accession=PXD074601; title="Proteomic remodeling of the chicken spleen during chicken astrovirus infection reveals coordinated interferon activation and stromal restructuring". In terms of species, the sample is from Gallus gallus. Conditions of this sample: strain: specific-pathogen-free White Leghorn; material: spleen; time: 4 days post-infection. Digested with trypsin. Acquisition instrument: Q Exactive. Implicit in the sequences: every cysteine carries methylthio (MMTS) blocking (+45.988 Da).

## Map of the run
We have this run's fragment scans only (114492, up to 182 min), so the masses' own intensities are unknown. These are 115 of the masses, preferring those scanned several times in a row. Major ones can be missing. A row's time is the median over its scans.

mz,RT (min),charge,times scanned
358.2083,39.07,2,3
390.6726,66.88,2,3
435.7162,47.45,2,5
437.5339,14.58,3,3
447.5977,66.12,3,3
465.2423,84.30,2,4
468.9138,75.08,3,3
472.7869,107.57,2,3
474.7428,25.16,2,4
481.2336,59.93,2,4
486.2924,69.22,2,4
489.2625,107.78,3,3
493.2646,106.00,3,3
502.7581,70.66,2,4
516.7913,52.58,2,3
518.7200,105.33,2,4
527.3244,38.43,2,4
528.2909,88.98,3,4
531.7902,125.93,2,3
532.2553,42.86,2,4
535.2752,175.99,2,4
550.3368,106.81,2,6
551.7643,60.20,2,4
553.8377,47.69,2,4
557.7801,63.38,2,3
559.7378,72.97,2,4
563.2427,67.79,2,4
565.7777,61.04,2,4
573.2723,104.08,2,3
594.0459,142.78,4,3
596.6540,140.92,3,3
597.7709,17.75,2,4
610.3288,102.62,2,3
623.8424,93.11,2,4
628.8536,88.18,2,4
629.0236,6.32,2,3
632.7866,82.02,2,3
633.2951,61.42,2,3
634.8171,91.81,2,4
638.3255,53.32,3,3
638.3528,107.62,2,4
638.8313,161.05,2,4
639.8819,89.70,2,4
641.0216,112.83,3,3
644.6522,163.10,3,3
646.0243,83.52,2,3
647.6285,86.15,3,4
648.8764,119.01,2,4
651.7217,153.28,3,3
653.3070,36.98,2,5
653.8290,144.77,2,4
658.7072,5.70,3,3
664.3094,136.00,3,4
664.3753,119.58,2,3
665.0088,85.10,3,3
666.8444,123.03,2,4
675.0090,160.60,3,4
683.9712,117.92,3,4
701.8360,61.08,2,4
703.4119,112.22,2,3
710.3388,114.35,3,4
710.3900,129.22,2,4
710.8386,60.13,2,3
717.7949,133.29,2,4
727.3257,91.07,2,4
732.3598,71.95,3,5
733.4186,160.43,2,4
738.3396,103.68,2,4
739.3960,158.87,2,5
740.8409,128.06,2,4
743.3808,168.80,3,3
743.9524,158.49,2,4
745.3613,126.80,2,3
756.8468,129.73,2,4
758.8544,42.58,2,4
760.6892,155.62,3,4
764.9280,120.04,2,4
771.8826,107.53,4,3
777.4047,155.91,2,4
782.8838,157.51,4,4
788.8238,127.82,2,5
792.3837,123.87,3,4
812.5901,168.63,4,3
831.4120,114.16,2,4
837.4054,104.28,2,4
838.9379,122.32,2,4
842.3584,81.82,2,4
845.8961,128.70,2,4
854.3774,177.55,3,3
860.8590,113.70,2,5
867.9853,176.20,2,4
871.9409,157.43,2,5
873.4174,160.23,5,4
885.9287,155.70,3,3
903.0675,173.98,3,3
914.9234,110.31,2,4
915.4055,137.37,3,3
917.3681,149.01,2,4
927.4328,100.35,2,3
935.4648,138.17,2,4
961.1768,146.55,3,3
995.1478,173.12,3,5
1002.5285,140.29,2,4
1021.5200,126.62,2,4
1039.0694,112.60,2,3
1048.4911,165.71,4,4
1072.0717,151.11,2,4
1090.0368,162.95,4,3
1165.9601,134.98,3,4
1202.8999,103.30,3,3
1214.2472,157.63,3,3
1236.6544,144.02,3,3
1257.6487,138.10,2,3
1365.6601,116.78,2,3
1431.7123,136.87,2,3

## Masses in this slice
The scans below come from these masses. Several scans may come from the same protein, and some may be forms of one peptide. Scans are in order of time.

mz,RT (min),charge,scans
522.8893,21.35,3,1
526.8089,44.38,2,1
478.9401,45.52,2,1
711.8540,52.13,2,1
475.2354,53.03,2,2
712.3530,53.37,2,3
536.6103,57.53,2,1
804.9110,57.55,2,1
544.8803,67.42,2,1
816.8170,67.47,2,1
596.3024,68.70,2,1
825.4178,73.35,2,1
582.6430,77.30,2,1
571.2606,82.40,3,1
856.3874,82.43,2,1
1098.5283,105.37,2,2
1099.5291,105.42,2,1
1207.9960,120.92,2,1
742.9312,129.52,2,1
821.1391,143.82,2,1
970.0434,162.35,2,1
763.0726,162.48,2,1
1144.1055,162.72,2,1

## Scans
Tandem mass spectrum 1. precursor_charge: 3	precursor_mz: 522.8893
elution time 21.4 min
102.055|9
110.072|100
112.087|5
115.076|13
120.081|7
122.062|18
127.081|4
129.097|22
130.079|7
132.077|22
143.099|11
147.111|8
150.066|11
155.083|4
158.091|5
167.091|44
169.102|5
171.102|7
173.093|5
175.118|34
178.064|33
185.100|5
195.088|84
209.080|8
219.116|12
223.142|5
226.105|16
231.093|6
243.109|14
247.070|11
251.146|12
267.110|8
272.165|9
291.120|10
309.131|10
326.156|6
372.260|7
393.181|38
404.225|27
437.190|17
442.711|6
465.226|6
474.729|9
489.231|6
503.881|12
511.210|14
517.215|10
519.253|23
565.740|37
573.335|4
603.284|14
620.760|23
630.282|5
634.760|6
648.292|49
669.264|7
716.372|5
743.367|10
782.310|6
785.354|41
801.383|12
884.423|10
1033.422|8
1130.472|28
Candidate sequences:
#1 GHNQPCVHEDTQR (confidence 99%)
Fragment ions: imm E at 102.055 | imm H at 110.072 | imm R-NH3 at 112.087 | y1-NH3+ at 158.091 | a2+ at 167.091 | y1+ at 175.118 | b2+ at 195.088 | NQ internal at 243.109 | HE internal at 267.110 | b3-H2O+ at 291.120 | b3+ at 309.131 | y6++ at 393.181 | y3+ at 404.225 | b4+ at 437.190 | y7++ at 442.711 | y12+++ at 503.881 | y8++ at 517.215 | y4+ at 519.253 | y9++ at 565.740 | y10-H2O++ at 620.760 | y5-H2O+ at 630.282 | y5+ at 648.292 | b7+ at 782.310 | y6+ at 785.354 | y7+ at 884.423 | y8+ at 1033.422 | y9+ at 1130.472

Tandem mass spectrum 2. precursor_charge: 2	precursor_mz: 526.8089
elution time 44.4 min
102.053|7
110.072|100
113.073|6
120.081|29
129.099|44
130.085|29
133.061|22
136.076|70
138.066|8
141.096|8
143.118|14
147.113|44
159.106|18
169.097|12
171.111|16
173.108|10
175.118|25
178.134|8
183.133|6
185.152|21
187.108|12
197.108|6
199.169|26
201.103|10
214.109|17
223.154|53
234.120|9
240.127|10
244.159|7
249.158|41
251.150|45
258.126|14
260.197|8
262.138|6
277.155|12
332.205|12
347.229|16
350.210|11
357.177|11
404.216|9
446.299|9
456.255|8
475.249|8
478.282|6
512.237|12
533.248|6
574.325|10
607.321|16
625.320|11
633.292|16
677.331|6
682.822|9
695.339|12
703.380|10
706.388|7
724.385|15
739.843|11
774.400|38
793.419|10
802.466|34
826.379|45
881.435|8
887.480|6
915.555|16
Candidate sequences:
#1 HLVQEVSLK (confidence 99%)
Fragment ions: imm E at 102.053 | imm H at 110.072 | y1-NH3+ at 130.085 | y1+ at 147.113 | a2+ at 223.154 | b2+ at 251.150 | y2+ at 260.197 | b3-H2O+ at 332.205 | y3+ at 347.229 | VQE internal at 357.177 | y4+ at 446.299 | b4+ at 478.282 | b5+ at 607.321 | b6+ at 706.388 | b7+ at 793.419 | y7+ at 802.466 | y8+ at 915.555
Probably mixed in: YLAEVAAGEK/2 at m/z 525.78, with b2+ at 277.155 | y4+ at 404.216 | y5+ at 475.249 | y8+ at 774.400 | y9+ at 887.480

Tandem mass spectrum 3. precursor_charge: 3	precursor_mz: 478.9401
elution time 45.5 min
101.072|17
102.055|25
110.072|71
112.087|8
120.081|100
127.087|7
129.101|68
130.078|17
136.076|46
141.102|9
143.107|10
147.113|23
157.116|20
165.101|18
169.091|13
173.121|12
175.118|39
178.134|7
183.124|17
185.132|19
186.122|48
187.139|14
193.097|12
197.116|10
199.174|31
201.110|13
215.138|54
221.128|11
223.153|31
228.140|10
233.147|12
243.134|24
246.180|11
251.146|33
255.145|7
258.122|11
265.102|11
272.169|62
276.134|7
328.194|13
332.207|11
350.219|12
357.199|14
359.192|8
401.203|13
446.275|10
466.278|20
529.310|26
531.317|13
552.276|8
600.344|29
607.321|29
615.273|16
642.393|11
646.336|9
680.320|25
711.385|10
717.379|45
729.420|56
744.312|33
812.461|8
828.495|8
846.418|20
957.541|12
Against scan 2, this peptide measures about 382.20 Da heavier. Shared peaks include scan 2's b2+ and b5+. Shifted by that mass: that scan's y1+ to 529.310 (y4+ here), y2+ to 642.393 (y5+ here), y3+ to 729.420 (y6+ here), y4+ to 828.495 (y7+ here).
Candidate sequences:
#1 HLVQEVSLKEPR (confidence 99%)
Fragment ions: imm Q at 101.072 | imm E at 102.055 | imm H at 110.072 | imm R-NH3 at 112.087 | y1+ at 175.118 | y3++ at 201.110 | a2+ at 223.153 | b2+ at 251.146 | y2-NH3+ at 255.145 | y2+ at 272.169 | b3-H2O+ at 332.207 | b3+ at 350.219 | y4+ at 529.310 | b5+ at 607.321 | y5+ at 642.393 | y6+ at 729.420 | y7+ at 828.495 | y8+ at 957.541

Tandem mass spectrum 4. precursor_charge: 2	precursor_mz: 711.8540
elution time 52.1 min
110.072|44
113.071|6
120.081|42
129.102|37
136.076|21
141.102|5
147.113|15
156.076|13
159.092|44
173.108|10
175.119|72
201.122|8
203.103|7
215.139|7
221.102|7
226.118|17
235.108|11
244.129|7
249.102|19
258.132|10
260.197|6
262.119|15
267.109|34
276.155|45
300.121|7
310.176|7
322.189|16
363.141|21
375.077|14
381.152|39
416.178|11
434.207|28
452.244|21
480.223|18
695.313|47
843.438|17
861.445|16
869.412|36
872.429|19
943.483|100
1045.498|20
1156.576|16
Candidate sequences:
#1 EHNVPGLEGVDTR (confidence 40%)
Fragment ions: imm H at 110.072 | y1+ at 175.119 | b2+ at 267.109 | b3-H2O+ at 363.141 | b3+ at 381.152 | b4+ at 480.223 | y9+ at 943.483

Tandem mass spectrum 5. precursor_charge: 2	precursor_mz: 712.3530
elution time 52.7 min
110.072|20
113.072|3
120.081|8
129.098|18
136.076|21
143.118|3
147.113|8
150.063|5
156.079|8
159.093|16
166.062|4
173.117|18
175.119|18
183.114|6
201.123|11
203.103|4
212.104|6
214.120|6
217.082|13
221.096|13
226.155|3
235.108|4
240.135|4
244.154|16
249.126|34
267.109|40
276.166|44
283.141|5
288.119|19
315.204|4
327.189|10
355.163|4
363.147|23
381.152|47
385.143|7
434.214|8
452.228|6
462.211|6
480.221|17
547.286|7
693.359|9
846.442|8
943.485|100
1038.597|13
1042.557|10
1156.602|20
Candidate sequences:
#1 EHNVPGLEGVDTR via the M+1 peak (confidence 99%)
Fragment ions: imm H at 110.072 | y1+ at 175.119 | NV internal at 214.120 | DT internal at 217.082 | b2+ at 267.109 | y2+ at 276.166 | b3-H2O+ at 363.147 | b3+ at 381.152 | a4+ at 452.228 | b4-H2O+ at 462.211 | b4+ at 480.221 | y5+ at 547.286 | y8+ at 846.442 | y9+ at 943.485 | y10+ at 1042.557 | y11+ at 1156.602

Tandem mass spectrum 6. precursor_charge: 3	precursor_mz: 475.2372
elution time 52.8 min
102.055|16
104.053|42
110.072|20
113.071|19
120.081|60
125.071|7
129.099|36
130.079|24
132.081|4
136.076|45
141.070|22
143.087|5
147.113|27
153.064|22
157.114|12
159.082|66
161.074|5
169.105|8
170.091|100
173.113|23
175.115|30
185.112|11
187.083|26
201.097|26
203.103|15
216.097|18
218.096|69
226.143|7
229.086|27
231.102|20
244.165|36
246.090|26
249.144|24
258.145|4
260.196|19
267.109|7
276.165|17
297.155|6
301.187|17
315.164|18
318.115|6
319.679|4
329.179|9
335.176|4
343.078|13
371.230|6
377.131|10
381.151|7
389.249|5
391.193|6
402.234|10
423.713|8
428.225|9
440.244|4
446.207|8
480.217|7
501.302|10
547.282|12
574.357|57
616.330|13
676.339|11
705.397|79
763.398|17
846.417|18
Candidate sequences:
#1 EHNVPGLEGVDTR via the M+1 peak (confidence 65%)
Fragment ions: a1+ at 102.055 | imm H at 110.072 | b2+ at 267.109 | y2+ at 276.165 | b3+ at 381.151 | y3+ at 391.193 | y8++ at 423.713 | b4+ at 480.217 | y5+ at 547.282 | y6+ at 676.339 | y8+ at 846.417

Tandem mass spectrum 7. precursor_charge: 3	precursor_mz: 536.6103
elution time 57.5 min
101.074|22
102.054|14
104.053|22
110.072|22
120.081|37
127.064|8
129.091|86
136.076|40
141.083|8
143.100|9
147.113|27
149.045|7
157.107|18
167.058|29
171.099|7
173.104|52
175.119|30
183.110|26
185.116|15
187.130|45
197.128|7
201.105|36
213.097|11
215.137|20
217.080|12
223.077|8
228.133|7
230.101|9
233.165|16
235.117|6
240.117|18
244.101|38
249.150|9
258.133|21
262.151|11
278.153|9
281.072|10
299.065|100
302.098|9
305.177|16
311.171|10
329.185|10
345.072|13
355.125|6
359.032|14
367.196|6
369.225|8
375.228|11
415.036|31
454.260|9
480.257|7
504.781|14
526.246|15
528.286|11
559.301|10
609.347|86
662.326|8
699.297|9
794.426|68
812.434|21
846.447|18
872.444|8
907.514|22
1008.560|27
Candidate sequences:
#1 AGDEAGVTLGQPHLSR (confidence 90%)
Fragment ions: imm E at 102.054 | imm H at 110.072 | y1-H2O+ at 157.107 | y1+ at 175.119 | AGV internal at 228.133 | y2+ at 262.151 | GDE internal at 302.098 | y5++ at 305.177 | b4-H2O+ at 355.125 | y8++ at 454.260 | y9++ at 504.781 | y5+ at 609.347 | y7+ at 794.426 | y8+ at 907.514 | y9+ at 1008.560

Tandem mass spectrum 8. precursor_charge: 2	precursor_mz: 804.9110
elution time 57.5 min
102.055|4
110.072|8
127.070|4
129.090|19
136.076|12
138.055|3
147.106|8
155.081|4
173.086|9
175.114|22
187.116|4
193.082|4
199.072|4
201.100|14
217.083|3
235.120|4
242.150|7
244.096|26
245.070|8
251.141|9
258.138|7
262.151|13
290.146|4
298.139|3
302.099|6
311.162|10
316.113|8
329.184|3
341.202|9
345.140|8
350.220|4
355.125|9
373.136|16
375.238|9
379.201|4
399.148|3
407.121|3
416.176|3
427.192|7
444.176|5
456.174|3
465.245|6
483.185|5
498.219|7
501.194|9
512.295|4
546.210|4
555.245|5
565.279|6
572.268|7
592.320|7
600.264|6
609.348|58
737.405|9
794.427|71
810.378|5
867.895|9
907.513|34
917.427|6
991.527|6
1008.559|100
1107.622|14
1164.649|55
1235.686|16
Candidate sequences:
#1 AGDEAGVTLGQPHLSR via the M+1 peak (confidence 99%)
Fragment ions: imm E at 102.055 | imm H at 110.072 | PH internal at 235.120 | b3+ at 244.096 | y2+ at 262.151 | GDE internal at 302.099 | DEA internal at 316.113 | AGVT internal at 329.184 | a4+ at 345.140 | b4-H2O+ at 355.125 | b4+ at 373.136 | y3+ at 375.238 | a5+ at 416.176 | b5+ at 444.176 | b6-H2O+ at 483.185 | b6+ at 501.194 | y4+ at 512.295 | a7+ at 572.268 | y5-NH3+ at 592.320 | b7+ at 600.264 | y5+ at 609.348 | y6+ at 737.405 | y7+ at 794.427 | y8+ at 907.513 | y9-NH3+ at 991.527 | y9+ at 1008.559 | y10+ at 1107.622 | y11+ at 1164.649 | y12+ at 1235.686

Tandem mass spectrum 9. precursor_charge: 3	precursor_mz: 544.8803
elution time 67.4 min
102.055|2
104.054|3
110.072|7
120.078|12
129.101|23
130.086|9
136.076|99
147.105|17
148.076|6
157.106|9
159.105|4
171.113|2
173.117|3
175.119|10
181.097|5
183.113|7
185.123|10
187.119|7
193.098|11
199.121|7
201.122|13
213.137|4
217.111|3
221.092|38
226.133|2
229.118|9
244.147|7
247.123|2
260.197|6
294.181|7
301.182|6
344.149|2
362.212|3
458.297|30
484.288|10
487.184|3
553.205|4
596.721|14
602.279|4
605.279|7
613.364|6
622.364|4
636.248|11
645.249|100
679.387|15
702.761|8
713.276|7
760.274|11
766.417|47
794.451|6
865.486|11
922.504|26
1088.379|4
Candidate sequences:
#1 LDDPSCSRPECYR (confidence 99%)
Fragment ions: imm E at 102.055 | imm Y at 136.076 | y1+ at 175.119 | a2+ at 201.122 | b2+ at 229.118 | b3+ at 344.149 | y3+ at 487.184 | y8++ at 553.205 | y9++ at 596.721 | y10-H2O++ at 636.248 | y10++ at 645.249 | y11++ at 702.761 | y5+ at 713.276 | y12++ at 760.274 | y8-NH3+ at 1088.379

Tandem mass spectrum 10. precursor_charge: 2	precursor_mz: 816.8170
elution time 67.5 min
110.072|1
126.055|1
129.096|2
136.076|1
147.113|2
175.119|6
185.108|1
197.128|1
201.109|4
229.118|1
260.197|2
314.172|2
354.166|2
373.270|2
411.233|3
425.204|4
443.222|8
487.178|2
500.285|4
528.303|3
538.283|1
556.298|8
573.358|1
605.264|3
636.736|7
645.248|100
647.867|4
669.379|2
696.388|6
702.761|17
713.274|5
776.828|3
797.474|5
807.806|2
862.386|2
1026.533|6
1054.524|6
Same neutral mass as scan 9, in a different charge state and at about the same time. Shared peaks include scan 9's b2+, y1+, y3+, y5+, y10++ and y11++.
Candidate sequences:
#1 LDDPSCSRPECYR (confidence 90%)
Fragment ions: imm Y at 136.076 | y1+ at 175.119 | b2+ at 229.118 | y3+ at 487.178 | y10-NH3++ at 636.736 | y10++ at 645.248 | y11++ at 702.761 | y5+ at 713.274 | precursor-H2O++ at 807.806

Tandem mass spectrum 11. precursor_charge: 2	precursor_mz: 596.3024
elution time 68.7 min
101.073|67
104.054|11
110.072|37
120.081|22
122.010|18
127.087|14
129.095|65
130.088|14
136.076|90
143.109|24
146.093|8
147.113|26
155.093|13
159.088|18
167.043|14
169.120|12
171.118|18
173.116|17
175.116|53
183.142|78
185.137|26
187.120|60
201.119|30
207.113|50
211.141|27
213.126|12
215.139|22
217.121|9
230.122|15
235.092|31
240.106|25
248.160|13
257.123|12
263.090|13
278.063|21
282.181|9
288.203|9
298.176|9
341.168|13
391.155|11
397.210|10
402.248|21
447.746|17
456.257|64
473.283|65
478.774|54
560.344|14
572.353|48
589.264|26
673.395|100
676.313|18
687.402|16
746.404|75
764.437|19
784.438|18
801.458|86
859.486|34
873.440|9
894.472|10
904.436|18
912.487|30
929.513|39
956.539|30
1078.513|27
Candidate sequences:
#1 LCQQTVANLR (confidence 99%)
Fragment ions: y1+ at 175.116 | a2+ at 235.092 | b2+ at 263.090 | y2+ at 288.203 | y3+ at 402.248 | y4-NH3+ at 456.257 | y4+ at 473.283 | y5+ at 572.353 | y6+ at 673.395 | y7-NH3+ at 784.438 | y7+ at 801.458 | y8-NH3+ at 912.487 | y8+ at 929.513 | y9+ at 1078.513
Probably mixed in: AYPLADAQLTK/2 at m/z 595.82, with y1+ at 147.113 | y2+ at 248.160 | y5+ at 560.344 | y7+ at 746.404 | y8+ at 859.486 | y9+ at 956.539

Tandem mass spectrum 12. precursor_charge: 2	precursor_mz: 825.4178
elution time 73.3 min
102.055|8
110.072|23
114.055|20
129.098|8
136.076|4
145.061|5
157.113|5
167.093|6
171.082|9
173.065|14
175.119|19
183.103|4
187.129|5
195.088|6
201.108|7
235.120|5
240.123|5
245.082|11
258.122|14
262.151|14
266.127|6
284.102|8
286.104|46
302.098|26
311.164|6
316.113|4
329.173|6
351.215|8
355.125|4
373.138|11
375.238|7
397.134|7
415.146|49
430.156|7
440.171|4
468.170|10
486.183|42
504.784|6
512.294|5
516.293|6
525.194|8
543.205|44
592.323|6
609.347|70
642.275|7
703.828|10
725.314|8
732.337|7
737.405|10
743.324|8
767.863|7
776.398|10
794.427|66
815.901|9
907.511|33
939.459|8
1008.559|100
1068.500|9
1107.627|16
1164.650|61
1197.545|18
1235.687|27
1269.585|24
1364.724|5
Compared with scan 7, this peptide measures about 42.01 Da heavier. The peaks in common include scan 7's y1+, y2+, y5+, y7+, y8+, y9+ and y9++.
Candidate sequences:
#1 [Acetyl]-AGDEAGVTLGQPHLSR (confidence 99%)
Fragment ions: imm E at 102.055 | imm H at 110.072 | b1+ at 114.055 | y1+ at 175.119 | PH internal at 235.120 | y2+ at 262.151 | b3+ at 286.104 | GDE internal at 302.098 | DEA internal at 316.113 | GDEA internal at 373.138 | y3+ at 375.238 | b4-H2O+ at 397.134 | b4+ at 415.146 | b5-H2O+ at 468.170 | b5+ at 486.183 | y9++ at 504.784 | y4+ at 512.294 | b6-H2O+ at 525.194 | b6+ at 543.205 | y5-NH3+ at 592.323 | y5+ at 609.347 | b7+ at 642.275 | b8-H2O+ at 725.314 | y6+ at 737.405 | b8+ at 743.324 | y7+ at 794.427 | y8+ at 907.511 | y9+ at 1008.559 | y10+ at 1107.627 | y11+ at 1164.650 | y12+ at 1235.687 | y13+ at 1364.724

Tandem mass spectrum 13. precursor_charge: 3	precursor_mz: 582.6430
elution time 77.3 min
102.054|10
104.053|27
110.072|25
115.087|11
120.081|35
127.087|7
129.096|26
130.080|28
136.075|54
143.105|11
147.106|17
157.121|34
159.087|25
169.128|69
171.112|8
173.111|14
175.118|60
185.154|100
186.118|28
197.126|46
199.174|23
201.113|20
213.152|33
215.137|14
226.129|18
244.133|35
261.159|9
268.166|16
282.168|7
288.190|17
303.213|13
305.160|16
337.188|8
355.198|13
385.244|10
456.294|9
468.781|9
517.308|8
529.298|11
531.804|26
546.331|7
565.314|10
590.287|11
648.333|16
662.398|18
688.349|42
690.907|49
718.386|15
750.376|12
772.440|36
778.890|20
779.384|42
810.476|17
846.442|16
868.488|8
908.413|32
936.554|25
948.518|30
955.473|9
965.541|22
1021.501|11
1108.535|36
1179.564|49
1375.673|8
Candidate sequences:
#1 VLGTPVASIEMTEDRK (confidence 99%)
Fragment ions: imm E at 102.054 | imm M at 104.053 | y3-NH3++ at 201.113 | PVA internal at 268.166 | y2+ at 303.213 | GTPV internal at 355.198 | y10++ at 590.287 | y5+ at 648.333 | y12++ at 688.349 | y6+ at 779.384 | y7+ at 908.413 | y8+ at 1021.501 | y9+ at 1108.535 | y10+ at 1179.564 | y12+ at 1375.673

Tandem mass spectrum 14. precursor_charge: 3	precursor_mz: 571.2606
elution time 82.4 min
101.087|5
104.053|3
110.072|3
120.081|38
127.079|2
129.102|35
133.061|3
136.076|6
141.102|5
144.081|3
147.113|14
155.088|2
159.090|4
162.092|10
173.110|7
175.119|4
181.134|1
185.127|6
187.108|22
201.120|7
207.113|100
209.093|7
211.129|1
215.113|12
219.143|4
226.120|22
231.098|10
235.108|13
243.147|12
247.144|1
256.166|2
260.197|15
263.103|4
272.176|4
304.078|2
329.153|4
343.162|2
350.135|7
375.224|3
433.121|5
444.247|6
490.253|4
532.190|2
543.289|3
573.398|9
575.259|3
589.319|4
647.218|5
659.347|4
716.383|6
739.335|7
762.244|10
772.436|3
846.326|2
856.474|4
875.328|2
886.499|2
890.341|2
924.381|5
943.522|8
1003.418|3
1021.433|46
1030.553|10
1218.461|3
Candidate sequences:
#1 SFDVNKPGCEVDDLK (confidence 99%)
Fragment ions: imm F at 120.081 | y1-H2O+ at 129.102 | y1+ at 147.113 | a2+ at 207.113 | b2+ at 235.108 | NK internal at 243.147 | y2+ at 260.197 | FD internal at 263.103 | PGC internal at 304.078 | b3+ at 350.135 | y3+ at 375.224 | PGCE internal at 433.121 | y4+ at 490.253 | PGCEV internal at 532.190 | y5+ at 589.319 | PGCEVD internal at 647.218 | y13++ at 739.335 | y8+ at 924.381 | y9-H2O+ at 1003.418 | y9+ at 1021.433

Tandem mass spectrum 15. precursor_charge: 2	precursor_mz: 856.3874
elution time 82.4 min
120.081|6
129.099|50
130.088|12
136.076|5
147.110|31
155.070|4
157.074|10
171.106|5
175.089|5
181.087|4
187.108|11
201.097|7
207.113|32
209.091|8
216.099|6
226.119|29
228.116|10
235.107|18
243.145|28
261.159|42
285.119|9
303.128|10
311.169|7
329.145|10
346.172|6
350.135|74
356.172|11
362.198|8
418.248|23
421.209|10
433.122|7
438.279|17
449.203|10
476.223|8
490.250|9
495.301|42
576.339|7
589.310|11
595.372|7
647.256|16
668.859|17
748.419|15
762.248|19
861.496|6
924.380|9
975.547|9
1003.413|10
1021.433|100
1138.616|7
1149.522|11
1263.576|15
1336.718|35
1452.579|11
Same neutral mass as scan 14, in a different charge state and at about the same time. Recurring here: scan 14's b2+, b3+, y1+, y4+, y8+ and y9+.
Candidate sequences:
#1 SFDVNKPGCEVDDLK (confidence 99%)
Fragment ions: imm F at 120.081 | y1-NH3+ at 130.088 | y1+ at 147.110 | a2+ at 207.113 | b2+ at 235.107 | NK internal at 243.145 | DVN internal at 329.145 | b3+ at 350.135 | a4+ at 421.209 | PGCE internal at 433.122 | b4+ at 449.203 | y4+ at 490.250 | y8+ at 924.380 | y9-H2O+ at 1003.413 | y9+ at 1021.433 | y10+ at 1149.522 | y11+ at 1263.576 | b13+ at 1452.579

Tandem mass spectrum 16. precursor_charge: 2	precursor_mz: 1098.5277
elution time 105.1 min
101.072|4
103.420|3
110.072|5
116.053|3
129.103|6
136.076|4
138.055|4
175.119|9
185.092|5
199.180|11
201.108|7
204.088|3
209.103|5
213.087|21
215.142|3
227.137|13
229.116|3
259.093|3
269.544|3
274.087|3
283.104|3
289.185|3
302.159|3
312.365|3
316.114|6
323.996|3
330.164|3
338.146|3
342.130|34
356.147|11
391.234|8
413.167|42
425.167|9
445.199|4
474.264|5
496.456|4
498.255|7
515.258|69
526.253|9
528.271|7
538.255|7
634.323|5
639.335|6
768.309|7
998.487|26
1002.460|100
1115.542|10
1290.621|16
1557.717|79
Candidate sequences:
#1 LLPDEAPEESIPFQDPNER (confidence 85%)
Fragment ions: imm Q at 101.072 | y1+ at 175.119 | PD-CO internal at 185.092 | a2+ at 199.180 | PD internal at 213.087 | EE internal at 259.093 | DEA internal at 316.114 | ESI internal at 330.164 | PDE internal at 342.130 | PEE internal at 356.147 | PDEA internal at 413.167 | y4+ at 515.258 | b6+ at 639.335 | y8+ at 1002.460 | y9+ at 1115.542 | y13+ at 1557.717

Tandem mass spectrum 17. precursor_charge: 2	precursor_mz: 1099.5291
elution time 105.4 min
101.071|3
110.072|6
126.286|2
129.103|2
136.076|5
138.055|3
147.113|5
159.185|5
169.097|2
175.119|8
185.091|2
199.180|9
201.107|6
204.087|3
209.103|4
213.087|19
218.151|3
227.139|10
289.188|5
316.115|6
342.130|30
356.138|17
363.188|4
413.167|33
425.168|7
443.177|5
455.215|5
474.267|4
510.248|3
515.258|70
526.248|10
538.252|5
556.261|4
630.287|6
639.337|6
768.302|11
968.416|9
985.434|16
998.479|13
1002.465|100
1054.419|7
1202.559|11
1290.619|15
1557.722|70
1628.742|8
Candidate sequences:
#1 LLPDEAPEESIPFQDPNER via the M+2 peak (confidence 90%)
Fragment ions: imm Q at 101.071 | AP internal at 169.097 | y1+ at 175.119 | PD-CO internal at 185.091 | a2+ at 199.180 | PD internal at 213.087 | DEA internal at 316.115 | PDE internal at 342.130 | PDEA internal at 413.167 | PEES internal at 443.177 | LPDE internal at 455.215 | y4+ at 515.258 | PEESI internal at 556.261 | y5+ at 630.287 | b6+ at 639.337 | y17++ at 985.434 | y8+ at 1002.465 | y13+ at 1557.722 | y14+ at 1628.742

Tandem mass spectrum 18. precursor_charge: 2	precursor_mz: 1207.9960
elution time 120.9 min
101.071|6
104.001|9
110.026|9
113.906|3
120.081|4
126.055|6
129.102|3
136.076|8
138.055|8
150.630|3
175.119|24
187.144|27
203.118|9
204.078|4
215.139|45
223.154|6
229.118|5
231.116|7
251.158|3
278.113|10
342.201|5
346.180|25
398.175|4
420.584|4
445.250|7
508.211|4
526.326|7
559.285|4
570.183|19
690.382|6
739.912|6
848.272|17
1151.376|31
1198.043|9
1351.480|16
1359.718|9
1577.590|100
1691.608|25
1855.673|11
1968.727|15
Candidate sequences:
#1 TIMVNYNPETVSTDYDMCDR via the M+2 peak (confidence 99%)
Fragment ions: imm Y at 136.076 | y1+ at 175.119 | a2+ at 187.144 | b2+ at 215.139 | MV internal at 231.116 | NY internal at 278.113 | b3+ at 346.180 | b4+ at 445.250 | b5+ at 559.285 | y4+ at 570.183 | y6+ at 848.272 | y9+ at 1151.376 | y11+ at 1351.480 | y13+ at 1577.590 | y14+ at 1691.608 | y16+ at 1968.727

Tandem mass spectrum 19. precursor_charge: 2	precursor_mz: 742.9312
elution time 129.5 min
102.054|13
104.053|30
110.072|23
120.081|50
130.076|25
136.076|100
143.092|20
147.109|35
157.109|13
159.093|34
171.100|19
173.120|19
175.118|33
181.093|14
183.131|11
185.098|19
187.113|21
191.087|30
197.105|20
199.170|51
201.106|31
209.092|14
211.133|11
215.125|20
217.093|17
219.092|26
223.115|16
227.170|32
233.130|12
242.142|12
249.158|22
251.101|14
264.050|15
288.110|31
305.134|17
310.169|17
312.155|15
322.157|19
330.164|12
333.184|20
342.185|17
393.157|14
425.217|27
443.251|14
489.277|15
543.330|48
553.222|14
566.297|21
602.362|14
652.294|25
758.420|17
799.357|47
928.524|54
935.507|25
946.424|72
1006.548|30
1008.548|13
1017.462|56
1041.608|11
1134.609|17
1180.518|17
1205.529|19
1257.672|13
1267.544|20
Candidate sequences:
#1 LLDTIGISQPLWK via the M+1 peak (confidence 80%)
Fragment ions: imm W at 159.093 | b4+ at 443.251 | y4+ at 543.330 | y6+ at 758.420 | y8+ at 928.524 | y9+ at 1041.608 | y11+ at 1257.672

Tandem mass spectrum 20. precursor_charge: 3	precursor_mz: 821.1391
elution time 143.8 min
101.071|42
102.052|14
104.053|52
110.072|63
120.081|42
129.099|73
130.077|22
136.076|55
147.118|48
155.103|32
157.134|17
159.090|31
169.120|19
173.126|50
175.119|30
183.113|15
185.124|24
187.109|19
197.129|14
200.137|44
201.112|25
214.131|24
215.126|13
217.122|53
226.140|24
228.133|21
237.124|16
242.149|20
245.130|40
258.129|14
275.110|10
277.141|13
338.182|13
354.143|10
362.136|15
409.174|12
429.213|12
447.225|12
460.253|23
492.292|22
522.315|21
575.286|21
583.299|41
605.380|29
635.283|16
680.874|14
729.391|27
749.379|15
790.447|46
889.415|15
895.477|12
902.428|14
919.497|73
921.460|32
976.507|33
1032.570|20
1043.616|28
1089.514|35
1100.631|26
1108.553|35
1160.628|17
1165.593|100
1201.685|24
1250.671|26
Candidate sequences:
#1 AIVHAIGQELQVTGPFNLQLIAK via the M+1 peak (confidence 90%)
Fragment ions: imm Q at 101.071 | imm H at 110.072 | imm F at 120.081 | a2+ at 157.134 | b2+ at 185.124 | y2-H2O+ at 200.137 | AIG internal at 242.149 | b9++ at 460.253 | b5+ at 492.292 | y9++ at 522.315 | b6+ at 605.380 | b13++ at 680.874 | b8+ at 790.447 | b9+ at 919.497 | b10+ at 1032.570 | y9+ at 1043.616 | y10+ at 1100.631 | b11+ at 1160.628 | y11+ at 1201.685

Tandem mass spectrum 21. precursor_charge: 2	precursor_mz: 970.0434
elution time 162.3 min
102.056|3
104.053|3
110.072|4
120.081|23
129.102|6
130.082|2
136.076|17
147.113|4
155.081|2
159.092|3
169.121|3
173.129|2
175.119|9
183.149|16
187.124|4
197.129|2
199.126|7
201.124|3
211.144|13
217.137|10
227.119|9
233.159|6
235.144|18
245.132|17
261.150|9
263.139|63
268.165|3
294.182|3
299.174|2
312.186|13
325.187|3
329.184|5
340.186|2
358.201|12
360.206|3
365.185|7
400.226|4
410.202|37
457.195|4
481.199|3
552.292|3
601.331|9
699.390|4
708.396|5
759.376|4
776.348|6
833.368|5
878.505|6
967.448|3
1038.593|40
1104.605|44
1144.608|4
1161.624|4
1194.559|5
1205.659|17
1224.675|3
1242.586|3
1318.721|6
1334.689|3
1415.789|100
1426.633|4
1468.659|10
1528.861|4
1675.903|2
Candidate sequences:
#1 VYFLPITPEYVTQVIR via the M+1 peak (confidence 99%)
Fragment ions: imm E at 102.056 | imm F at 120.081 | imm Y at 136.076 | VT-CO internal at 173.129 | y1+ at 175.119 | LP-CO internal at 183.149 | VT internal at 201.124 | LP internal at 211.144 | a2+ at 235.144 | b2-H2O+ at 245.132 | b2+ at 263.139 | VTQ internal at 329.184 | b3+ at 410.202 | y12-H2O++ at 699.390 | y12++ at 708.396 | y7+ at 878.505 | y9+ at 1104.605 | y10+ at 1205.659 | y11+ at 1318.721 | y12+ at 1415.789 | y13+ at 1528.861

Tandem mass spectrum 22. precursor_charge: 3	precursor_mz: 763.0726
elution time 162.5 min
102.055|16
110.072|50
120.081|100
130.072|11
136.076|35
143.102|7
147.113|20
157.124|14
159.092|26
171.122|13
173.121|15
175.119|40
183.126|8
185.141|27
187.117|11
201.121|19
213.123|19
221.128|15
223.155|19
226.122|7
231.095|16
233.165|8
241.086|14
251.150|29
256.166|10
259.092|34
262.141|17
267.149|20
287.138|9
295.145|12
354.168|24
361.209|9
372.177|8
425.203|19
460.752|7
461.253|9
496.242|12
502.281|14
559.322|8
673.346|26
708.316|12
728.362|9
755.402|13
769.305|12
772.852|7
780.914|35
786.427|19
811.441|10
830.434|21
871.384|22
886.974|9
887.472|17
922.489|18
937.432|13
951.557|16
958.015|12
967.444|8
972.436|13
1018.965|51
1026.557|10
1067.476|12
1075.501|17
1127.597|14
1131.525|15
Candidate sequences:
#1 EELAALVSQAFTHTSQVLVDK via the M+1 peak (confidence 99%)
Fragment ions: a1+ at 102.055 | imm H at 110.072 | imm F at 120.081 | y1+ at 147.113 | a2+ at 231.095 | b2-H2O+ at 241.086 | LAA internal at 256.166 | b2+ at 259.092 | y2+ at 262.141 | b3-H2O+ at 354.168 | y3+ at 361.209 | b3+ at 372.177 | b4-H2O+ at 425.203 | b5-H2O+ at 496.242 | y12++ at 673.346 | y14++ at 780.914 | y15++ at 830.434 | y16++ at 886.974 | y16++ M+1 at 887.472 | y17++ at 922.489 | y18++ at 958.015 | y9+ at 1026.557 | y10+ at 1127.597

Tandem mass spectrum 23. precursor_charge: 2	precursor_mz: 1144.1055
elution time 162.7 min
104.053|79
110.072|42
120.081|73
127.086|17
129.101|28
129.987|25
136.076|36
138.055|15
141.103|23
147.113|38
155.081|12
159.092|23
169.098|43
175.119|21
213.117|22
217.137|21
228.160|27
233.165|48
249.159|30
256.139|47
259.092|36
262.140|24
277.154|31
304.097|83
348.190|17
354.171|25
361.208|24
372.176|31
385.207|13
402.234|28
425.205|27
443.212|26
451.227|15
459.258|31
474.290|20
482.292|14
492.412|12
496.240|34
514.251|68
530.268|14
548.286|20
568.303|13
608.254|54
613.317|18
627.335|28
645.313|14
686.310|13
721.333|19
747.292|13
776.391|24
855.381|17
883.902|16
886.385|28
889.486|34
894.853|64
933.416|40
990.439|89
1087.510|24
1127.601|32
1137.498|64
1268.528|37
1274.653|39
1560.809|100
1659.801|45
Candidate sequences:
#1 EELAALVSQAFTHTSQVLVDK via the M+1 peak (confidence 99%)
Fragment ions: imm H at 110.072 | imm F at 120.081 | y1-H2O+ at 129.101 | y1+ at 147.113 | b2+ at 259.092 | y2+ at 262.140 | y3+ at 361.208 | b3+ at 372.176 | ELAA internal at 385.207 | b4-H2O+ at 425.205 | b4+ at 443.212 | y4+ at 474.290 | b5-H2O+ at 496.240 | b5+ at 514.251 | b6+ at 627.335 | y10+ at 1127.601 | y14+ at 1560.809

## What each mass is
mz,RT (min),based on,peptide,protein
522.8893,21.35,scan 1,GHNQPCVHEDTQR,CAD
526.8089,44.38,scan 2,HLVQEVSLK,CAD
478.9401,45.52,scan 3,HLVQEVSLKEPR,CAD
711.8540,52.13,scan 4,EHNVPGLEGVDTR (only a guess),"CAD, if the peptide is right"
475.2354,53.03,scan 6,EHNVPGLEGVDTR via the M+1 peak (uncertain),"CAD, if the peptide is right"
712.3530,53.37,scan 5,EHNVPGLEGVDTR via the M+1 peak,CAD
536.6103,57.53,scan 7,AGDEAGVTLGQPHLSR,EIF2S3
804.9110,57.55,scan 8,AGDEAGVTLGQPHLSR via the M+1 peak,EIF2S3
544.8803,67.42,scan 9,LDDPSCSRPECYR,EIF2S3
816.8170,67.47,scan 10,LDDPSCSRPECYR,EIF2S3
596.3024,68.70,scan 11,LCQQTVANLR,CAD
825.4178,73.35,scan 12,[Acetyl]-AGDEAGVTLGQPHLSR,EIF2S3
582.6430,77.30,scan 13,VLGTPVASIEMTEDRK,CAD
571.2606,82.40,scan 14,SFDVNKPGCEVDDLK,EIF2S3
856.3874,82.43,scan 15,SFDVNKPGCEVDDLK,EIF2S3
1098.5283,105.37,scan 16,LLPDEAPEESIPFQDPNER,CAD
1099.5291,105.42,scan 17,LLPDEAPEESIPFQDPNER via the M+2 peak,CAD
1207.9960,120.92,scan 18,TIMVNYNPETVSTDYDMCDR via the M+2 peak,CAD
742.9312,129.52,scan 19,LLDTIGISQPLWK via the M+1 peak (uncertain),"CAD, if the peptide is right"
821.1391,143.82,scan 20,AIVHAIGQELQVTGPFNLQLIAK via the M+1 peak,CAD
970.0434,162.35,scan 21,VYFLPITPEYVTQVIR via the M+1 peak,CAD
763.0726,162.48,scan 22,EELAALVSQAFTHTSQVLVDK via the M+1 peak,CAD
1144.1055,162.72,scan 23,EELAALVSQAFTHTSQVLVDK via the M+1 peak,CAD

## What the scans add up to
- Scans 1, 2, 3, 5, 11, 13, 16, 17, 18, 20, 21, 22 and 23: 11 peptides of Multifunctional protein CAD (CAD, A0A8V0Y085). These scans cover residues 205-217, 233-263, 323-332, 370-382, 544-559, 595-610, 666-686, 1066-1085 and 1281-1303 of its 2356 residues. Scans 4, 6 and 19 may belong here too.
- Scans 7, 8, 9, 10, 12, 14 and 15: 3 peptides of Eukaryotic translation initiation factor 2 subunit 3 (EIF2S3, Q5ZMS3). These scans cover residues 2-17, 91-103 and 261-275 of its 472 residues.